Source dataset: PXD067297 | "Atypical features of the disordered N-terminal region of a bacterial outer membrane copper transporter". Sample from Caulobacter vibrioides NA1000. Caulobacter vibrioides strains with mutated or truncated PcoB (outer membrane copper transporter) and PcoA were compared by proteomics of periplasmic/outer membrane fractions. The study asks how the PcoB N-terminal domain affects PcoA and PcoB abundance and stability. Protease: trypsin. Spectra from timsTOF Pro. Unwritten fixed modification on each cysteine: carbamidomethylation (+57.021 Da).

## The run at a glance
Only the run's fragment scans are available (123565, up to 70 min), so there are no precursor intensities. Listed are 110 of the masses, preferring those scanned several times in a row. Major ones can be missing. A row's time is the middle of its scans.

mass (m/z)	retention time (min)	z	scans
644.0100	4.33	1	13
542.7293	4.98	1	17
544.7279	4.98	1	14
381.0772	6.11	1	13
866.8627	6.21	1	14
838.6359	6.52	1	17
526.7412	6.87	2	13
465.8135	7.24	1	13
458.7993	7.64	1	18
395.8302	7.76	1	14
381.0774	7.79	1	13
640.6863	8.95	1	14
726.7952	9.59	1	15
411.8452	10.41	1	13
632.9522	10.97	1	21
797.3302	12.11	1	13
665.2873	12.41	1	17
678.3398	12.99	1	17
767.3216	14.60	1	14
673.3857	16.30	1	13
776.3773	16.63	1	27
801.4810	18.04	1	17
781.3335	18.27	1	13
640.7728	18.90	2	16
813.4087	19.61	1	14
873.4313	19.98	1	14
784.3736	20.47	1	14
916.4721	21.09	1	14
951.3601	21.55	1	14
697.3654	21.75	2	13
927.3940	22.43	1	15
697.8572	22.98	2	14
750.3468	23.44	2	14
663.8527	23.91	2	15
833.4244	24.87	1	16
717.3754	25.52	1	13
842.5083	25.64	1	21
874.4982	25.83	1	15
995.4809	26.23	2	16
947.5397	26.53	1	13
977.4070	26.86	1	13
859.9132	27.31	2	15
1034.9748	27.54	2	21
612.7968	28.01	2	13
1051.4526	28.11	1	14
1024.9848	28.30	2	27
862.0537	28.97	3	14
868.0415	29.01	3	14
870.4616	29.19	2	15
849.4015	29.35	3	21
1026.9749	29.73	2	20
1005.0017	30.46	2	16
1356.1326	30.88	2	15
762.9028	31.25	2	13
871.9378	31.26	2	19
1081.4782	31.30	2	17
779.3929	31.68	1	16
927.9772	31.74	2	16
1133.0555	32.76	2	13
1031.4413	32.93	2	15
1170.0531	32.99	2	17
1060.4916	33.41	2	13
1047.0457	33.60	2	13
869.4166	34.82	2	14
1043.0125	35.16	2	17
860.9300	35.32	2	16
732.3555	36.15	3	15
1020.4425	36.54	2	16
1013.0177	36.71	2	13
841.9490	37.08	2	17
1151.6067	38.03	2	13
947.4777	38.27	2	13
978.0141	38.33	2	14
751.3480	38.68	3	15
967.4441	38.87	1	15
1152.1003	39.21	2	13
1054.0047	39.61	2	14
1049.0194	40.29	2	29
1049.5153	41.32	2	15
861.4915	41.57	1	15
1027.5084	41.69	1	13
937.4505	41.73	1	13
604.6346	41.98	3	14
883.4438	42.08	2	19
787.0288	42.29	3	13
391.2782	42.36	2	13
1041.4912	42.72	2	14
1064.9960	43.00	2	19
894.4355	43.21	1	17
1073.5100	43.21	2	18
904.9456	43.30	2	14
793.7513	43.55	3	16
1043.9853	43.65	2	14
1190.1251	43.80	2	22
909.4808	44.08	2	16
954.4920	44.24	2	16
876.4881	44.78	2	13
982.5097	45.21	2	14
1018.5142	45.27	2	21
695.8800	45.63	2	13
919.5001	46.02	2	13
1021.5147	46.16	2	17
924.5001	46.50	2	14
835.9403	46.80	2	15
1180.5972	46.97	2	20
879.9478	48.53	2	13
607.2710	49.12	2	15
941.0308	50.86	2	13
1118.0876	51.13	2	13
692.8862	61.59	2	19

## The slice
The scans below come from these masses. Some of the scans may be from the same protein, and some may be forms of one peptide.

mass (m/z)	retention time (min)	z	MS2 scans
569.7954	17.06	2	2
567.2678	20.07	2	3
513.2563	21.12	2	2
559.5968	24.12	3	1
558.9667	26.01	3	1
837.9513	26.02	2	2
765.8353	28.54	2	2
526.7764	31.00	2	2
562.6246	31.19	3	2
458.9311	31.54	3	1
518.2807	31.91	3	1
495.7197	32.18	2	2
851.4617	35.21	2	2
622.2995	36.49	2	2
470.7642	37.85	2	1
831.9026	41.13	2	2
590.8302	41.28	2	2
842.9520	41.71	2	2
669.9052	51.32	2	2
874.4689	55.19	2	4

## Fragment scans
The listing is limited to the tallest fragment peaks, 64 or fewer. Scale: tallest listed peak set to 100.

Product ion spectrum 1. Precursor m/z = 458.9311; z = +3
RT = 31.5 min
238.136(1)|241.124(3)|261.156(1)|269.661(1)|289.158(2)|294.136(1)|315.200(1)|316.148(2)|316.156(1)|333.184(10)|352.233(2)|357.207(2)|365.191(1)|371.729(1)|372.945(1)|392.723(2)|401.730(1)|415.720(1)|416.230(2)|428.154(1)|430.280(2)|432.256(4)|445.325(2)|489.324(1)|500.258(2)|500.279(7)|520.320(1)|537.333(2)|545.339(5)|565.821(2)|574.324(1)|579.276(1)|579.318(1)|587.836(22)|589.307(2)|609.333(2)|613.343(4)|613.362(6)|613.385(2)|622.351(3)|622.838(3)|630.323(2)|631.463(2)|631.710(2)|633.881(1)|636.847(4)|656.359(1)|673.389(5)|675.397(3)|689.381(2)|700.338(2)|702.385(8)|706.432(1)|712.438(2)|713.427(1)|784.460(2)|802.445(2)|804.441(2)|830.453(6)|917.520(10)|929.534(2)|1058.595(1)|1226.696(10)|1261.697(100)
Annotated peaks: 333.18 -> y3, 432.26 -> y4, 545.34 -> y5, 673.39 -> y6, 917.52 -> y8, 587.84 -> y10++, 1261.70 -> y11, 702.39 -> b6, 830.45 -> b7, 316.16 -> y3-NH3, 802.45 -> y7-H2O, 401.73 -> y7-H2O++, 579.32 -> y10-NH3++, 622.35 -> y11-H2O++, 622.84 -> y11-NH3++
Peptide: ISTRPFQLVTGR 99%
Protein: S-(hydroxymethyl)glutathione dehydrogenase (CCNA_02601, A0A0H3CCJ0)

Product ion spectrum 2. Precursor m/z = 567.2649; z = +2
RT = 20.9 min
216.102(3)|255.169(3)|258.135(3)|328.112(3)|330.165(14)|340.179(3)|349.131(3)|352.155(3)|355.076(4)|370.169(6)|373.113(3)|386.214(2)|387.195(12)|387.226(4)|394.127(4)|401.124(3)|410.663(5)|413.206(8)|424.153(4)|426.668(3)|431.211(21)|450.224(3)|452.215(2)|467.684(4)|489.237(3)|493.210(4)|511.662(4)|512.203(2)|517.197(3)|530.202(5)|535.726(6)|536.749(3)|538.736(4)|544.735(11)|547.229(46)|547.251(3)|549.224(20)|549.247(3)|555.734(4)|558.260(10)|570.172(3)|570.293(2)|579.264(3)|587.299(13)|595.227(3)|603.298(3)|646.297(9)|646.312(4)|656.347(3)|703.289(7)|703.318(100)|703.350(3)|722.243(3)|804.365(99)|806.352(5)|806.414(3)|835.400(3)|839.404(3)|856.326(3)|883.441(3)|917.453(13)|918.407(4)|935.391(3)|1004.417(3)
Annotated peaks: 387.20 -> y3, 547.23 -> y4, 646.30 -> y5, 703.32 -> y6, 804.37 -> y7, 917.45 -> y8, 330.17 -> b3, 431.21 -> b4, 587.30 -> b6, 370.17 -> y3-NH3, 530.20 -> y4-NH3, 450.22 -> y8-H2O++, 413.21 -> b4-H2O, 558.26 -> p-H2O++
Peptide: TDITGVCPDR 99%
Protein: Beta-lactamase class C family protein (CCNA_00255, A0A0H3C4U3)

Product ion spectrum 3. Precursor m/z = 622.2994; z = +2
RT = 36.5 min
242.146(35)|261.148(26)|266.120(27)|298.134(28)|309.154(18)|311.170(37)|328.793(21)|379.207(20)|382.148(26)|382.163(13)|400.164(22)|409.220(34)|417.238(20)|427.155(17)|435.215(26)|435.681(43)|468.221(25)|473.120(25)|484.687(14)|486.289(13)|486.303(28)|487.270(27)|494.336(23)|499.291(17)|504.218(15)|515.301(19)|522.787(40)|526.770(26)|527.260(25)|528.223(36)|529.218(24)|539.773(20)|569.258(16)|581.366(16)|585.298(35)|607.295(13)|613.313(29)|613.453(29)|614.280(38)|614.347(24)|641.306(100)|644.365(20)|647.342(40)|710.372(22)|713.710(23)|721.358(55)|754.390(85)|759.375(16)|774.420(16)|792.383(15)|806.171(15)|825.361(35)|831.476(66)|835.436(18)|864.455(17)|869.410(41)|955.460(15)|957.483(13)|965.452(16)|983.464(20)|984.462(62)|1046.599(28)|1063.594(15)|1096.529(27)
Annotated peaks: 261.15 -> y2, 400.16 -> b3, 528.22 -> b4, 641.31 -> b5, 754.39 -> b6, 869.41 -> b7, 435.22 -> b7++, 983.46 -> b8, 585.30 -> y5-H2O, 382.15 -> b3-H2O, 965.45 -> b8-H2O, 539.77 -> b9-H2O++, 613.31 -> a5
Peptide: FDHQLLDNLE 99%
Protein: SAM-dependent methyltransferase (CCNA_02530, A0A0H3CA07)

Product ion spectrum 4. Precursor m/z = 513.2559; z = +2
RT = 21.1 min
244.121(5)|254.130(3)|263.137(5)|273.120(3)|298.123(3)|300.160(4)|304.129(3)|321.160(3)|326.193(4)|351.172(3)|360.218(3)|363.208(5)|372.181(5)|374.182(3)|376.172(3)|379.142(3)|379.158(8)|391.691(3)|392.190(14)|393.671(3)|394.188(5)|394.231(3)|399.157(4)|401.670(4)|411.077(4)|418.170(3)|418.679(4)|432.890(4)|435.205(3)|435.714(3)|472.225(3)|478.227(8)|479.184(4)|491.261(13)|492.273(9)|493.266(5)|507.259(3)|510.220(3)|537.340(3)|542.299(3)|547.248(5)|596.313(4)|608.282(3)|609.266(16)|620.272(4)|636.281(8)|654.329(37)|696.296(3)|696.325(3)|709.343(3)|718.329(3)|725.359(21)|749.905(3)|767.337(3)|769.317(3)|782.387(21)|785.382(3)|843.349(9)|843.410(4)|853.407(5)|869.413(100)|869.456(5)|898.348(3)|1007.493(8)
Annotated peaks: 392.19 -> y3, 491.26 -> y4, 654.33 -> y5, 725.36 -> y6, 782.39 -> y7, 391.69 -> y7++, 869.41 -> y8, 435.21 -> y8++, 372.18 -> b5, 374.18 -> y3-H2O, 263.14 -> internal YV, 379.16 -> internal SGAY
Peptide: GVSGAYVMNK 99%
Protein: Beta-lactamase class C family protein (CCNA_00255, A0A0H3C4U3)

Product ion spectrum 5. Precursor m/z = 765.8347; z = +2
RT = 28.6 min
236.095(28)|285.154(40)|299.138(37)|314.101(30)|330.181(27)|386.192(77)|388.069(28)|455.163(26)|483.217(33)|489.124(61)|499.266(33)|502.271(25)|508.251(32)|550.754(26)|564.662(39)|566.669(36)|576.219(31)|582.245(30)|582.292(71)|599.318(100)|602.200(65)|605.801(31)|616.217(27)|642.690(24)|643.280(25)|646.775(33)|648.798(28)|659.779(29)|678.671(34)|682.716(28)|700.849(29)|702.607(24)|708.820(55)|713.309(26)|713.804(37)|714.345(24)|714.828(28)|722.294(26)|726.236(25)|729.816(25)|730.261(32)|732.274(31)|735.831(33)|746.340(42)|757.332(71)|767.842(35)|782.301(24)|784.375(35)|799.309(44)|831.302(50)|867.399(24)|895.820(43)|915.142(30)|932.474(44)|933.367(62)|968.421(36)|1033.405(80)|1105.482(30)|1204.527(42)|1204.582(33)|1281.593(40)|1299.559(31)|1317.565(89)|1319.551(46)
Annotated peaks: none made
Peptide: unidentified

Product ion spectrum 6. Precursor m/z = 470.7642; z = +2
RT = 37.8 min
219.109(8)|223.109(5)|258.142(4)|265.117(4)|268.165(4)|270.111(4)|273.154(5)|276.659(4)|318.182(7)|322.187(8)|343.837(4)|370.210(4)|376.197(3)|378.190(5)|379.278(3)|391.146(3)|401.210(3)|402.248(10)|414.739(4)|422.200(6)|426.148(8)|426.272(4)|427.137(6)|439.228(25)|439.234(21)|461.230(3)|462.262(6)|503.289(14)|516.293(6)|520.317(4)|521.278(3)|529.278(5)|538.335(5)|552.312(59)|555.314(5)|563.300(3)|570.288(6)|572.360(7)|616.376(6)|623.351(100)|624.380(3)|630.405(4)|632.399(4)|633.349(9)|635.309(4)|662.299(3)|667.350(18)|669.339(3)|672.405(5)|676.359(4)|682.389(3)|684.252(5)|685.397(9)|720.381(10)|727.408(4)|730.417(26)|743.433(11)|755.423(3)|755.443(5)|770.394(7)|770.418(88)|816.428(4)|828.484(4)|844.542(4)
Annotated peaks: 439.23 -> y3, 552.31 -> y4, 276.66 -> y4++, 623.35 -> y5, 770.42 -> y6, 318.18 -> b3, 422.20 -> y3-NH3, 265.12 -> internal TY
Peptide: GIFAITYR 95%
Protein: TonB-dependent receptor protein (CCNA_00224, A0A0H3C698)

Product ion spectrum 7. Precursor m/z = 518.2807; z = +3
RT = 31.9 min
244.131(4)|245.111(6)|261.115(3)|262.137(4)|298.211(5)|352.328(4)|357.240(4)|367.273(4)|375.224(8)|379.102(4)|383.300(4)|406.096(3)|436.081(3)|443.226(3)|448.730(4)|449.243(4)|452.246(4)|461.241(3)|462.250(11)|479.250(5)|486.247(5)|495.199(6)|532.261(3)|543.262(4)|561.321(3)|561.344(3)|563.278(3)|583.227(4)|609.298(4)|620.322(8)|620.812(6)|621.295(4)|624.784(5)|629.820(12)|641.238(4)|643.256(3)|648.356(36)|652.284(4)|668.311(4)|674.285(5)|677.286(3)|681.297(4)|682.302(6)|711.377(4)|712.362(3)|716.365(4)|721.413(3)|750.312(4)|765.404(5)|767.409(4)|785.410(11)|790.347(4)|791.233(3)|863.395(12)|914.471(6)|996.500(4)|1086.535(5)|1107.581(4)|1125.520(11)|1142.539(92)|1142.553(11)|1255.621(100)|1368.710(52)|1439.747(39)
Annotated peaks: 262.14 -> y2, 375.22 -> y3, 462.25 -> y4, 561.32 -> y5, 648.36 -> y6, 785.41 -> y7, 543.26 -> y10++, 1142.54 -> y11, 1255.62 -> y12, 1368.71 -> y13, 1439.75 -> y14, 298.21 -> b3, 244.13 -> y2-H2O, 245.11 -> y2-NH3, 767.41 -> y7-H2O, 448.73 -> y8-NH3++, 1125.52 -> y11-NH3, 711.38 -> y14-H2O++
Peptide: LALLGDGQHSVSLDK 99%
Protein: L-serine dehydratase (CCNA_03206, A0A0H3CB11)

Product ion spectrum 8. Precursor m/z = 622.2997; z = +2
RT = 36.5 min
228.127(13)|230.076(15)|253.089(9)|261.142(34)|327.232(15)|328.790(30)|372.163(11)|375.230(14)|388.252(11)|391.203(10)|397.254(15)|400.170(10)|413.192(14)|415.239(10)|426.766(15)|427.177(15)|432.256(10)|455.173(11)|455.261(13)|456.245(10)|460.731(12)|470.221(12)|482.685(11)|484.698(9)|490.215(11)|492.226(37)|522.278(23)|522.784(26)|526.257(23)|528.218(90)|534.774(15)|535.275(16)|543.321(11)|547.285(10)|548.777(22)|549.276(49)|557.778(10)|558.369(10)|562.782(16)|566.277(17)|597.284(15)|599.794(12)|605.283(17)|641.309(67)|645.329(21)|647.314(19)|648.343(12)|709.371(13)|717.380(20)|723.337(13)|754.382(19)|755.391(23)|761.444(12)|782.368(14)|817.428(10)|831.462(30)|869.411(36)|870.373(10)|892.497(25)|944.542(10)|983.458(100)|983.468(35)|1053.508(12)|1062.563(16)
The same precursor as scan 3 and at about the same time. Recurring here: that scan's b4, b5, b6, b7, b8 and y2.
Annotated peaks: 261.14 -> y2, 490.22 -> y4, 528.22 -> b4, 641.31 -> b5, 754.38 -> b6, 869.41 -> b7, 983.46 -> b8, 492.23 -> b8++, 548.78 -> b9++, 372.16 -> a3, 456.25 -> internal LLDN
Peptide: FDHQLLDNLE 98%
Protein: SAM-dependent methyltransferase (CCNA_02530, A0A0H3CA07)

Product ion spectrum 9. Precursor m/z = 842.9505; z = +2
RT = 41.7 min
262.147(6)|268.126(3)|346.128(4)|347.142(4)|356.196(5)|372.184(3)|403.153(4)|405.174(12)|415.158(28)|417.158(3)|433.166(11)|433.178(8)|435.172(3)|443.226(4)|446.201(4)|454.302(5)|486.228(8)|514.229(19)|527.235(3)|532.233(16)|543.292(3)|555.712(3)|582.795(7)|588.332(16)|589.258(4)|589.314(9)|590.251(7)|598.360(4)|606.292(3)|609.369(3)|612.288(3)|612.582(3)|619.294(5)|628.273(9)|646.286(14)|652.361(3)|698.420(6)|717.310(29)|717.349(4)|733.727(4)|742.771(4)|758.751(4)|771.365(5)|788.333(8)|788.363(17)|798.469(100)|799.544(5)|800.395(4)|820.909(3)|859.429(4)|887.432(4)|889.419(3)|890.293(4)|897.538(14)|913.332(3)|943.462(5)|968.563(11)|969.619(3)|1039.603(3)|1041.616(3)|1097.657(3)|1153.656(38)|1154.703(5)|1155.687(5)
Annotated peaks: 588.33 -> y6, 798.47 -> y8, 897.54 -> y9, 968.56 -> y10, 1039.60 -> y11, 1153.66 -> y13, 433.17 -> b4, 532.23 -> b5, 589.26 -> b6, 646.29 -> b7, 717.31 -> b8, 788.36 -> b9, 887.43 -> b10, 415.16 -> b4-H2O, 514.23 -> b5-H2O, 628.27 -> b7-H2O, 405.17 -> a4, 859.43 -> a10
Peptide: (-17.03)-QAYSVGGAAVPLPSASVK 90%
Protein: TonB-dependent receptor protein (CCNA_00224, A0A0H3C698)

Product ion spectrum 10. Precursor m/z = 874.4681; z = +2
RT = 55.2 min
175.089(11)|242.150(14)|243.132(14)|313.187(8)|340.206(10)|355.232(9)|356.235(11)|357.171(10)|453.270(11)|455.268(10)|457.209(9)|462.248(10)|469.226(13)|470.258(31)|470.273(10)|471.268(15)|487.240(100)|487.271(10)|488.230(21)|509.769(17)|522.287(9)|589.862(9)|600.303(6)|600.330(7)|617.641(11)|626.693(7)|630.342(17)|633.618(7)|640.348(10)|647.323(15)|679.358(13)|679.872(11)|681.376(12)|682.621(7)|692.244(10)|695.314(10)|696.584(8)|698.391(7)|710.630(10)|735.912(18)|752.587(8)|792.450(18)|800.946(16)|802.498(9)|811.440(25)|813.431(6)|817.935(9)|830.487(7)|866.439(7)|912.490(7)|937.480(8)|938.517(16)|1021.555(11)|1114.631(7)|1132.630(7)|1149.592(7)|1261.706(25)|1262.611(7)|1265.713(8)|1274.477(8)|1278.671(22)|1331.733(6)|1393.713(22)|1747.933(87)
Annotated peaks: 487.24 -> y4, 600.33 -> y5, 1278.67 -> y11, 1393.71 -> y12, 817.94 -> y14++, 242.15 -> b2, 355.23 -> b3, 470.26 -> b4, 811.44 -> b7, 912.49 -> b8, 1261.71 -> b11, 679.87 -> b12++, 800.95 -> b14++, 469.23 -> y4-H2O, 681.38 -> y6-H2O, 1747.93 -> p, 453.27 -> internal LPLE, 457.21 -> internal IDPM, 679.36 -> internal PMITHV
Peptide: IQIDPMITHVLPLEE 99%
Protein: S-(hydroxymethyl)glutathione dehydrogenase (CCNA_02601, A0A0H3CCJ0)

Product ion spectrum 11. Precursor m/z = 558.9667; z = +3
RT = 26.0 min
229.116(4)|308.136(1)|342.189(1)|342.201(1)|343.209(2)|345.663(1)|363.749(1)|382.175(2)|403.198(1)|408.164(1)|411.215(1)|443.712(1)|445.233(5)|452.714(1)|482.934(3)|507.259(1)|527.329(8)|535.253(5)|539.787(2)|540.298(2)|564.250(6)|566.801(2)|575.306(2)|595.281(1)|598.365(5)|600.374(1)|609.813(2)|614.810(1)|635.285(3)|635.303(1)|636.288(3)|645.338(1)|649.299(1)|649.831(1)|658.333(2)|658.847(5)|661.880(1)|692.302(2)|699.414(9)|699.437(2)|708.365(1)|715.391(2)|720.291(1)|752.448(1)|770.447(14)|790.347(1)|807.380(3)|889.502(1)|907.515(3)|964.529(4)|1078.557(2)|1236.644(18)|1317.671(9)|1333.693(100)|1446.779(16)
Annotated peaks: 527.33 -> y5, 598.37 -> y6, 699.41 -> y7, 770.45 -> y8, 907.52 -> y9, 964.53 -> y10, 1078.56 -> y11, 539.79 -> y11++, 575.31 -> y12++, 1236.64 -> y13, 1333.69 -> y14, 445.23 -> y14+++, 1446.78 -> y15, 229.12 -> b2, 342.20 -> b3, 752.45 -> y8-H2O, 889.50 -> y9-H2O, 566.80 -> y12-NH3++, 609.81 -> y13-H2O++, 658.85 -> y14-NH3++, 649.83 -> b14-H2O++, 564.25 -> internal PSANGH
Peptide: VEIPSANGHATAPALAR 99%
Protein: Beta-lactamase class C family protein (CCNA_00255, A0A0H3C4U3)

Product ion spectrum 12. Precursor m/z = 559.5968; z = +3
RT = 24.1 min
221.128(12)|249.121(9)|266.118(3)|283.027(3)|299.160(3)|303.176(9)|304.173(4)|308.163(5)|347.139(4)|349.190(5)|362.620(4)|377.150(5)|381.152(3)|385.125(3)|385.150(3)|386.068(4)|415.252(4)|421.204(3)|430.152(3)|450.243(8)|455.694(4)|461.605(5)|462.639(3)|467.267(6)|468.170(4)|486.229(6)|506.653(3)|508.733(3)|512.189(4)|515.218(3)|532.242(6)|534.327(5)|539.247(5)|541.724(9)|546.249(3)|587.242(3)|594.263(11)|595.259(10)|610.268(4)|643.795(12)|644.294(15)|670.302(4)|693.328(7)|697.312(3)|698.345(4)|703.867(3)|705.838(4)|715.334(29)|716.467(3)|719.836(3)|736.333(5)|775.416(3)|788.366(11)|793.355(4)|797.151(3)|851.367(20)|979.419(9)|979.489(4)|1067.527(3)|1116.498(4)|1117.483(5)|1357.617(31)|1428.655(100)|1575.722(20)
Annotated peaks: 303.18 -> y3, 532.24 -> y5, 736.33 -> y7, 851.37 -> y8, 979.42 -> y9, 594.26 -> y11++, 643.80 -> y12++, 1357.62 -> y13, 1428.66 -> y14, 1575.72 -> y15, 788.37 -> y15++, 249.12 -> b2, 515.22 -> y5-NH3, 670.30 -> y13-H2O++, 221.13 -> a2, 381.15 -> internal HQD, 644.29 -> y12++ isotope
Peptide: TFAAVAHQDGFNDGAR 99%
Protein: SAM-dependent methyltransferase (CCNA_02530, A0A0H3CA07)

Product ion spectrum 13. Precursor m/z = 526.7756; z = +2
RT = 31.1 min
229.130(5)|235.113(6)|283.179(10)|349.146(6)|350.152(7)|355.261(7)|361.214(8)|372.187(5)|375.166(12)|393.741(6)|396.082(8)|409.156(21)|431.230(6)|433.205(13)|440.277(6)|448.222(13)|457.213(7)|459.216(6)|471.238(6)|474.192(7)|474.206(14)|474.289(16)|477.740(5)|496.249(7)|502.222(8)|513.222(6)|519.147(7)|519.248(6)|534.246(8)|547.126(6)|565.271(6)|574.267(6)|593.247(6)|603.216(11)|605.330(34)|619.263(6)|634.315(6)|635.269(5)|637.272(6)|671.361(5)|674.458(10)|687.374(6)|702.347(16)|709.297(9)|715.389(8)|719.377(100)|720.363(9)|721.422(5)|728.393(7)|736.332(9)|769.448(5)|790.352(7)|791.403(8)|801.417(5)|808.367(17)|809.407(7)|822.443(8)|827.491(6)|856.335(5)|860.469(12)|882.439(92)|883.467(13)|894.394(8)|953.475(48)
Annotated peaks: 361.21 -> y3, 474.29 -> y4, 605.33 -> y5, 719.38 -> y6, 882.44 -> y7, 953.48 -> y8, 448.22 -> b4, 702.35 -> y6-NH3, 433.21 -> y7-NH3++, 790.35 -> b7-NH3, 409.16 -> internal YNM
Peptide: VAYNMLDVK 99%
Protein: TonB-dependent receptor protein (CCNA_00224, A0A0H3C698)

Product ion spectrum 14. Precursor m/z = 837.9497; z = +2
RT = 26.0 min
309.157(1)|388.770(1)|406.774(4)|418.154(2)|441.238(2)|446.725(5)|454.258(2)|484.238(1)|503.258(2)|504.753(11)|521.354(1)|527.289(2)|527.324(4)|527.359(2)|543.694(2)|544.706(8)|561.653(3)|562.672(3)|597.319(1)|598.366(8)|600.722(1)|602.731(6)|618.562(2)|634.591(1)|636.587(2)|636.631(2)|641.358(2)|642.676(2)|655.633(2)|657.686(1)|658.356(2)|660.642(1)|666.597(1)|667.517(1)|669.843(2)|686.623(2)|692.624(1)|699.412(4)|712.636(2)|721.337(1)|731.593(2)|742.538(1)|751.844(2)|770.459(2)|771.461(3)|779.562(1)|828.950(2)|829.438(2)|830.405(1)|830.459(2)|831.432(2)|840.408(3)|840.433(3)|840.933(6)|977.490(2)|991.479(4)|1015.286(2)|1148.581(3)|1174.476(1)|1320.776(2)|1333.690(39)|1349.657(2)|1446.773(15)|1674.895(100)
The same neutral mass as scan 11, in a different charge state and at about the same time. Recurring here: scan 11's y5, y6, y7, y8, y14 and y15.
Annotated peaks: 527.32 -> y5, 598.37 -> y6, 699.41 -> y7, 770.46 -> y8, 454.26 -> y9++, 1333.69 -> y14, 1446.77 -> y15, 597.32 -> b6, 1148.58 -> b12, 658.36 -> y14-H2O++, 828.95 -> p-H2O++, 829.44 -> p-NH3++, 1674.90 -> p
Peptide: VEIPSANGHATAPALAR 99%
Protein: Beta-lactamase class C family protein (CCNA_00255, A0A0H3C4U3)

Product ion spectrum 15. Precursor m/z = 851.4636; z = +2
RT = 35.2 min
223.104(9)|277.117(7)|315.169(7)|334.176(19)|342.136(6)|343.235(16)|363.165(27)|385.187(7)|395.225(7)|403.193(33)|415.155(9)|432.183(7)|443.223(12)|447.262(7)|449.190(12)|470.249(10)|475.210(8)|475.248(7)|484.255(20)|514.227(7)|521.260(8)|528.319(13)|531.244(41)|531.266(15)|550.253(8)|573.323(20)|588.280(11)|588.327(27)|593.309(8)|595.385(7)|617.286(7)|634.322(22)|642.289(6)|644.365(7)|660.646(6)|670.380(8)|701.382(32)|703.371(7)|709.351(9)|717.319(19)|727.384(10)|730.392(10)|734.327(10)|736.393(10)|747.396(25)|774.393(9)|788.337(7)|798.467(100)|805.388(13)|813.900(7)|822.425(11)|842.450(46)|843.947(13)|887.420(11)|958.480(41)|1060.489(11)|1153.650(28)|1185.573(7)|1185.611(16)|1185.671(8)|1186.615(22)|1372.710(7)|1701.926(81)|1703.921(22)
Relative to scan 9, this peptide measures about 17.03 Da heavier. Shared peaks include scan 9's y6, y8 and y13. Shifted by that mass: scan 9's b9 to 805.39.
Annotated peaks: 588.33 -> y6, 798.47 -> y8, 1153.65 -> y13, 670.38 -> y15++, 363.17 -> b3, 805.39 -> b9, 432.18 -> b4-H2O, 588.28 -> b6-H2O, 717.32 -> b8-NH3, 887.42 -> b10-NH3, 842.45 -> p-H2O++, 395.23 -> internal PLPS
Peptide: QAYSVGGAAVPLPSASVK 90%
Protein: TonB-dependent receptor protein (CCNA_00224, A0A0H3C698)

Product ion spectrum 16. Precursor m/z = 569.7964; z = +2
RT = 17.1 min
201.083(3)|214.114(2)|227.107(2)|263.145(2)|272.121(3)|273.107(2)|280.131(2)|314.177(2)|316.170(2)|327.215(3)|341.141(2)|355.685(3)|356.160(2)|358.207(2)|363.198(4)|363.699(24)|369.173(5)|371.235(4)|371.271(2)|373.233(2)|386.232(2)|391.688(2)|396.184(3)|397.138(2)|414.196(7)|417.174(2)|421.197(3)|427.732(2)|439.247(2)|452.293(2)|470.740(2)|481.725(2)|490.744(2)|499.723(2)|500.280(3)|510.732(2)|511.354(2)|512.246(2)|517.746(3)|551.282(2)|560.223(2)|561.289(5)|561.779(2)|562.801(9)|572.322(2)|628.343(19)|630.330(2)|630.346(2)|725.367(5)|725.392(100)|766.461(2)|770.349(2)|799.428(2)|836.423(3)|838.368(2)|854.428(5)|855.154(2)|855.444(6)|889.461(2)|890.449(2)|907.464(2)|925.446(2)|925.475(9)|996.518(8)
Annotated peaks: 371.24 -> y3, 500.28 -> y4, 628.34 -> y6, 725.39 -> y7, 363.20 -> y7++, 854.43 -> y8, 925.48 -> y9, 996.52 -> y10, 414.20 -> b5, 836.42 -> y8-H2O, 907.46 -> y9-H2O, 396.18 -> b5-H2O, 561.29 -> p-NH3++, 272.12 -> internal AAE, 369.17 -> internal AAEP, 551.28 -> internal PGAEPV
Peptide: AAAAEPGAEPVR 99%
Protein: SAM-dependent methyltransferase (CCNA_02530, A0A0H3CA07)

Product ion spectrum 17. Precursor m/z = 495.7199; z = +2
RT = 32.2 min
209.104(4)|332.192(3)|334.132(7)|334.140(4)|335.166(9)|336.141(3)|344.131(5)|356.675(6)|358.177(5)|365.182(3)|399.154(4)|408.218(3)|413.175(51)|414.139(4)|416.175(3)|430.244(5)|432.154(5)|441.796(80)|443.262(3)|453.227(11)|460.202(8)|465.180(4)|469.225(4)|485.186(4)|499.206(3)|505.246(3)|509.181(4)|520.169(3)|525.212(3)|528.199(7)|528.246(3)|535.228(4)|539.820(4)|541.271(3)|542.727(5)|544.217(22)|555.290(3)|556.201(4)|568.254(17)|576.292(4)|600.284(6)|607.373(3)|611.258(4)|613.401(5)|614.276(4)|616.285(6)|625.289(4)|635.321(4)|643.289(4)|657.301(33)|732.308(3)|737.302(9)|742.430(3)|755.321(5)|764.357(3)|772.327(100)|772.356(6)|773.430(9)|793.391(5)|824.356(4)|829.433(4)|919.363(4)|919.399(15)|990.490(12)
Annotated peaks: 413.18 -> y4, 544.22 -> y5, 657.30 -> y6, 772.33 -> y7, 919.40 -> y8, 460.20 -> y8++, 334.14 -> b3, 453.23 -> internal LMHA
Peptide: AFDLMHAGE 99%
Protein: S-(hydroxymethyl)glutathione dehydrogenase (CCNA_02601, A0A0H3CCJ0)

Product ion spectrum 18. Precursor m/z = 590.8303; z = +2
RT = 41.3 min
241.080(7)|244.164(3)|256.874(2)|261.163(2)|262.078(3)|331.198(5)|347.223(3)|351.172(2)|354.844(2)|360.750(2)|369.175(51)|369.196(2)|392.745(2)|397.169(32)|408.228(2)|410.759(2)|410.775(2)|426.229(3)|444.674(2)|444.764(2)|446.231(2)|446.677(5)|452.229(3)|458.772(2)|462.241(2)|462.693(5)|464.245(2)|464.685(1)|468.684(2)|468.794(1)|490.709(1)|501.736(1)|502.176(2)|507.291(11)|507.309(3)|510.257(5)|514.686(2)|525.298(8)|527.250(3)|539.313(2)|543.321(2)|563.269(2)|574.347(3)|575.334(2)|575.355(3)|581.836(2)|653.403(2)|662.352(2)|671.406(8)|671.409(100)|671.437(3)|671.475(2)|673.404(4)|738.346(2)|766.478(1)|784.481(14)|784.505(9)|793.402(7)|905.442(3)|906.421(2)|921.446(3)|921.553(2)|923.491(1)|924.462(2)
Annotated peaks: 347.22 -> y3, 574.35 -> y6, 671.41 -> y7, 784.48 -> y8, 392.75 -> y8++, 241.08 -> b2, 397.17 -> b4, 510.26 -> b5, 653.40 -> y7-H2O, 766.48 -> y8-H2O, 369.18 -> a4, 581.84 -> p-H2O++, 426.23 -> internal PGGLT, 525.30 -> internal PGGLTV
Peptide: (-17.03)-QEGVLPGGLTVK 90%
Protein: L-serine dehydratase (CCNA_03206, A0A0H3CB11)

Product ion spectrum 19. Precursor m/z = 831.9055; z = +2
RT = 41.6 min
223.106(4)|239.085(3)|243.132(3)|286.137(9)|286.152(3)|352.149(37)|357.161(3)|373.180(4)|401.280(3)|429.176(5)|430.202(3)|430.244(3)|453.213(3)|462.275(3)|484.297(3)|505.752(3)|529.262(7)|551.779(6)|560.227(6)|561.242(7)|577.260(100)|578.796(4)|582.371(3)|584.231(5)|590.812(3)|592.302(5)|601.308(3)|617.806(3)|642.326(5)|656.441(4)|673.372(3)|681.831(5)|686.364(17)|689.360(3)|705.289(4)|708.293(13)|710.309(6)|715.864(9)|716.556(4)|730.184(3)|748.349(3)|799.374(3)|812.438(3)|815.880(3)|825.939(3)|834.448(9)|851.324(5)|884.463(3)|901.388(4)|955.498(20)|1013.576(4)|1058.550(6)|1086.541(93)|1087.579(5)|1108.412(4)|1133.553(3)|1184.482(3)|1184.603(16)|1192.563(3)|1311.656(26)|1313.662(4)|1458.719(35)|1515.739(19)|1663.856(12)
Annotated peaks: 352.15 -> y3, 577.26 -> y5, 708.29 -> y6, 286.14 -> b3, 686.36 -> b6, 884.46 -> b8, 955.50 -> b9, 1086.54 -> b10, 592.30 -> b11++, 1311.66 -> b12, 1458.72 -> b13, 1515.74 -> b14, 1058.55 -> a10, 357.16 -> internal MPQ
Peptide: VADLMRPTAMPQFGE 99%
Protein: Beta-lactamase class C family protein (CCNA_00255, A0A0H3C4U3)

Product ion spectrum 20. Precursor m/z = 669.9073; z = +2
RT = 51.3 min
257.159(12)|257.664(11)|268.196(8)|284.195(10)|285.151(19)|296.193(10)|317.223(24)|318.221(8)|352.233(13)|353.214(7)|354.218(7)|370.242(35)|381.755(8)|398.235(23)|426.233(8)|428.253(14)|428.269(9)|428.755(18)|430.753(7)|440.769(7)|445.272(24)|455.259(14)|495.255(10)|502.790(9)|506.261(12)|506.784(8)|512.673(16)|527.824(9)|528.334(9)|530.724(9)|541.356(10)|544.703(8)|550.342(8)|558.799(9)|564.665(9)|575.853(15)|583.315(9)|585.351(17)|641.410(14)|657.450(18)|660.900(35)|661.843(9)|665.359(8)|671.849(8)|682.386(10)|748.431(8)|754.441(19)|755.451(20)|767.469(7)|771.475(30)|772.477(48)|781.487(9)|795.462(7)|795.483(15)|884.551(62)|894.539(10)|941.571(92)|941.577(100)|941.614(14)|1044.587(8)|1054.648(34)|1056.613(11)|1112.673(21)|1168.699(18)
Annotated peaks: 317.22 -> y3, 445.27 -> y4, 771.48 -> y7, 884.55 -> y8, 941.58 -> y9, 1054.65 -> y10, 527.82 -> y10++, 1168.70 -> y12, 641.41 -> y13++, 285.15 -> b4, 398.24 -> b5, 455.26 -> b6, 682.39 -> b8, 894.54 -> b10, 428.25 -> y4-NH3, 754.44 -> y7-NH3, 550.34 -> b7-H2O, 665.36 -> b8-NH3, 257.16 -> a4, 370.24 -> a5, 660.90 -> p-H2O++, 284.20 -> internal IGL
Peptide: GLGGIGLNVIQGLK 60%; GLGGIGLNVLQGLK 35%
Mass alone cannot separate the I and L versions.
Protein: S-(hydroxymethyl)glutathione dehydrogenase (CCNA_02601, A0A0H3CCJ0)

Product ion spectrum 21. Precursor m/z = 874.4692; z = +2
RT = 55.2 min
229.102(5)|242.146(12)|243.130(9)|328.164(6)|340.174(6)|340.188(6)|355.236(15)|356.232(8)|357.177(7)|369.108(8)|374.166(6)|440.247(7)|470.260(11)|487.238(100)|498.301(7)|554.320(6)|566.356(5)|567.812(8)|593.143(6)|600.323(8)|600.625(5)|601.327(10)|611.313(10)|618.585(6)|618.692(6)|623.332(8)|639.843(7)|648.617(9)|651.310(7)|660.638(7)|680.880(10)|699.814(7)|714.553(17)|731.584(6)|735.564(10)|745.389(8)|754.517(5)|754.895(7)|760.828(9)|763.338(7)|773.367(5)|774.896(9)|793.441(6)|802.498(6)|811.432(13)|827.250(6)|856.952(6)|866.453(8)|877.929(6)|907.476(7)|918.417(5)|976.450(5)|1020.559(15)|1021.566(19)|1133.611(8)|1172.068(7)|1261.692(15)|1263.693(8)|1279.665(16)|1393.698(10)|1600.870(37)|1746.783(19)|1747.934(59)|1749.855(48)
Same precursor as scan 10 and at about the same time. Recurring here: scan 10's b2, b3, b4, b7, b11, y4, y5 and y12.
Annotated peaks: 487.24 -> y4, 600.32 -> y5, 639.84 -> y11++, 1393.70 -> y12, 242.15 -> b2, 355.24 -> b3, 470.26 -> b4, 811.43 -> b7, 1261.69 -> b11, 1600.87 -> b14, 1747.93 -> p, 340.19 -> internal PLE, 357.18 -> internal QID
Peptide: IQIDPMITHVLPLEE 98%
Protein: S-(hydroxymethyl)glutathione dehydrogenase (CCNA_02601, A0A0H3CCJ0)

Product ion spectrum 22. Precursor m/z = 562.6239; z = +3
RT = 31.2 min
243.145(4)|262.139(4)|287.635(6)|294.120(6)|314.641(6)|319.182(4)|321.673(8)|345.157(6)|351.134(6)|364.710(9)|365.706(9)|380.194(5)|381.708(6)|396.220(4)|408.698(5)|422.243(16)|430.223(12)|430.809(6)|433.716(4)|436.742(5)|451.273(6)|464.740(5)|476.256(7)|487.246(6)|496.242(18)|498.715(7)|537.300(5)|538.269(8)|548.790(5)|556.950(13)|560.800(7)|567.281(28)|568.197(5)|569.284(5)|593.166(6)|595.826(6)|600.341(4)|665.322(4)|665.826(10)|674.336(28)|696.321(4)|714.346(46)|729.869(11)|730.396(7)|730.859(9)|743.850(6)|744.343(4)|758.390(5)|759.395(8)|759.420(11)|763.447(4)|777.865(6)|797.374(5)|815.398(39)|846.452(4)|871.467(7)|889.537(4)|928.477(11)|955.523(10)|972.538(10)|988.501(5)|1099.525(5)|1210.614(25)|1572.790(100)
Annotated peaks: 262.14 -> y2, 496.24 -> y4, 567.28 -> y5, 714.35 -> y6, 815.40 -> y7, 928.48 -> y8, 464.74 -> y8++, 1210.61 -> y11, 674.34 -> y12++, 1572.79 -> y14, 476.26 -> b4, 758.39 -> b7, 871.47 -> b8, 972.54 -> b9, 595.83 -> b11++, 797.37 -> y7-H2O, 665.32 -> y12-H2O++, 665.83 -> y12-NH3++, 730.40 -> a7, 556.95 -> p-NH3+++
Peptide: LPQHPNALTFAAYDK 99%
Protein: L-serine dehydratase (CCNA_03206, A0A0H3CB11)

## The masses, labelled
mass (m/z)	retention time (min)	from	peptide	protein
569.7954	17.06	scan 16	AAAAEPGAEPVR	SAM-dependent methyltransferase (A0A0H3CA07)
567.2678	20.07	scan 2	TDITGVCPDR	Beta-lactamase class C family protein (A0A0H3C4U3)
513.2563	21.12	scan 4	GVSGAYVMNK	Beta-lactamase class C family protein (A0A0H3C4U3)
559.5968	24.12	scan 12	TFAAVAHQDGFNDGAR	SAM-dependent methyltransferase (A0A0H3CA07)
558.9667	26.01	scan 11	VEIPSANGHATAPALAR	Beta-lactamase class C family protein (A0A0H3C4U3)
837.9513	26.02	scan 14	VEIPSANGHATAPALAR	Beta-lactamase class C family protein (A0A0H3C4U3)
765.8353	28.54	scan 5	unlabelled	-
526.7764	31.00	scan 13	VAYNMLDVK	TonB-dependent receptor protein (A0A0H3C698)
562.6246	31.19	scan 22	LPQHPNALTFAAYDK	L-serine dehydratase (A0A0H3CB11)
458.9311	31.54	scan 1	ISTRPFQLVTGR	S-(hydroxymethyl)glutathione dehydrogenase (A0A0H3CCJ0)
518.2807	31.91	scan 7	LALLGDGQHSVSLDK	L-serine dehydratase (A0A0H3CB11)
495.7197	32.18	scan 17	AFDLMHAGE	S-(hydroxymethyl)glutathione dehydrogenase (A0A0H3CCJ0)
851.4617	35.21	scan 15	QAYSVGGAAVPLPSASVK	TonB-dependent receptor protein (A0A0H3C698)
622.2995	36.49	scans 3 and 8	FDHQLLDNLE	SAM-dependent methyltransferase (A0A0H3CA07)
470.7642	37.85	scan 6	GIFAITYR	TonB-dependent receptor protein (A0A0H3C698)
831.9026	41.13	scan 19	VADLMRPTAMPQFGE	Beta-lactamase class C family protein (A0A0H3C4U3)
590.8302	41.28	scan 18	(-17.03)-QEGVLPGGLTVK	L-serine dehydratase (A0A0H3CB11)
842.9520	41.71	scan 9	(-17.03)-QAYSVGGAAVPLPSASVK	TonB-dependent receptor protein (A0A0H3C698)
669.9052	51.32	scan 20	GLGGIGLNVIQGLK (I or L uncertain)	S-(hydroxymethyl)glutathione dehydrogenase (A0A0H3CCJ0)
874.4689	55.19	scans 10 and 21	IQIDPMITHVLPLEE	S-(hydroxymethyl)glutathione dehydrogenase (A0A0H3CCJ0)

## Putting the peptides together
- Scans 1, 10, 17, 20 and 21: 4 peptides of S-(hydroxymethyl)glutathione dehydrogenase (CCNA_02601, A0A0H3CCJ0). These scans cover residues 194-207, 296-307, 335-349 and 353-361 of its 369 residues.
- Scans 2, 4, 11, 14 and 19: 4 peptides of Beta-lactamase class C family protein (CCNA_00255, A0A0H3C4U3). These scans cover residues 2-11, 206-220, 247-263 and 343-352 of its 374 residues.
- Scans 3, 8, 12 and 16: 3 peptides of SAM-dependent methyltransferase (CCNA_02530, A0A0H3CA07). These scans cover residues 65-76, 96-111 and 214-223 of its 401 residues.
- Scans 6, 9, 13 and 15: 3 peptides of TonB-dependent receptor protein (CCNA_00224, A0A0H3C698). These scans cover residues 347-373 and 491-498 of its 681 residues.
- Scans 7, 18 and 22: 3 peptides of L-serine dehydratase (CCNA_03206, A0A0H3CB11). These scans cover residues 121-135, 230-241 and 413-427 of its 462 residues.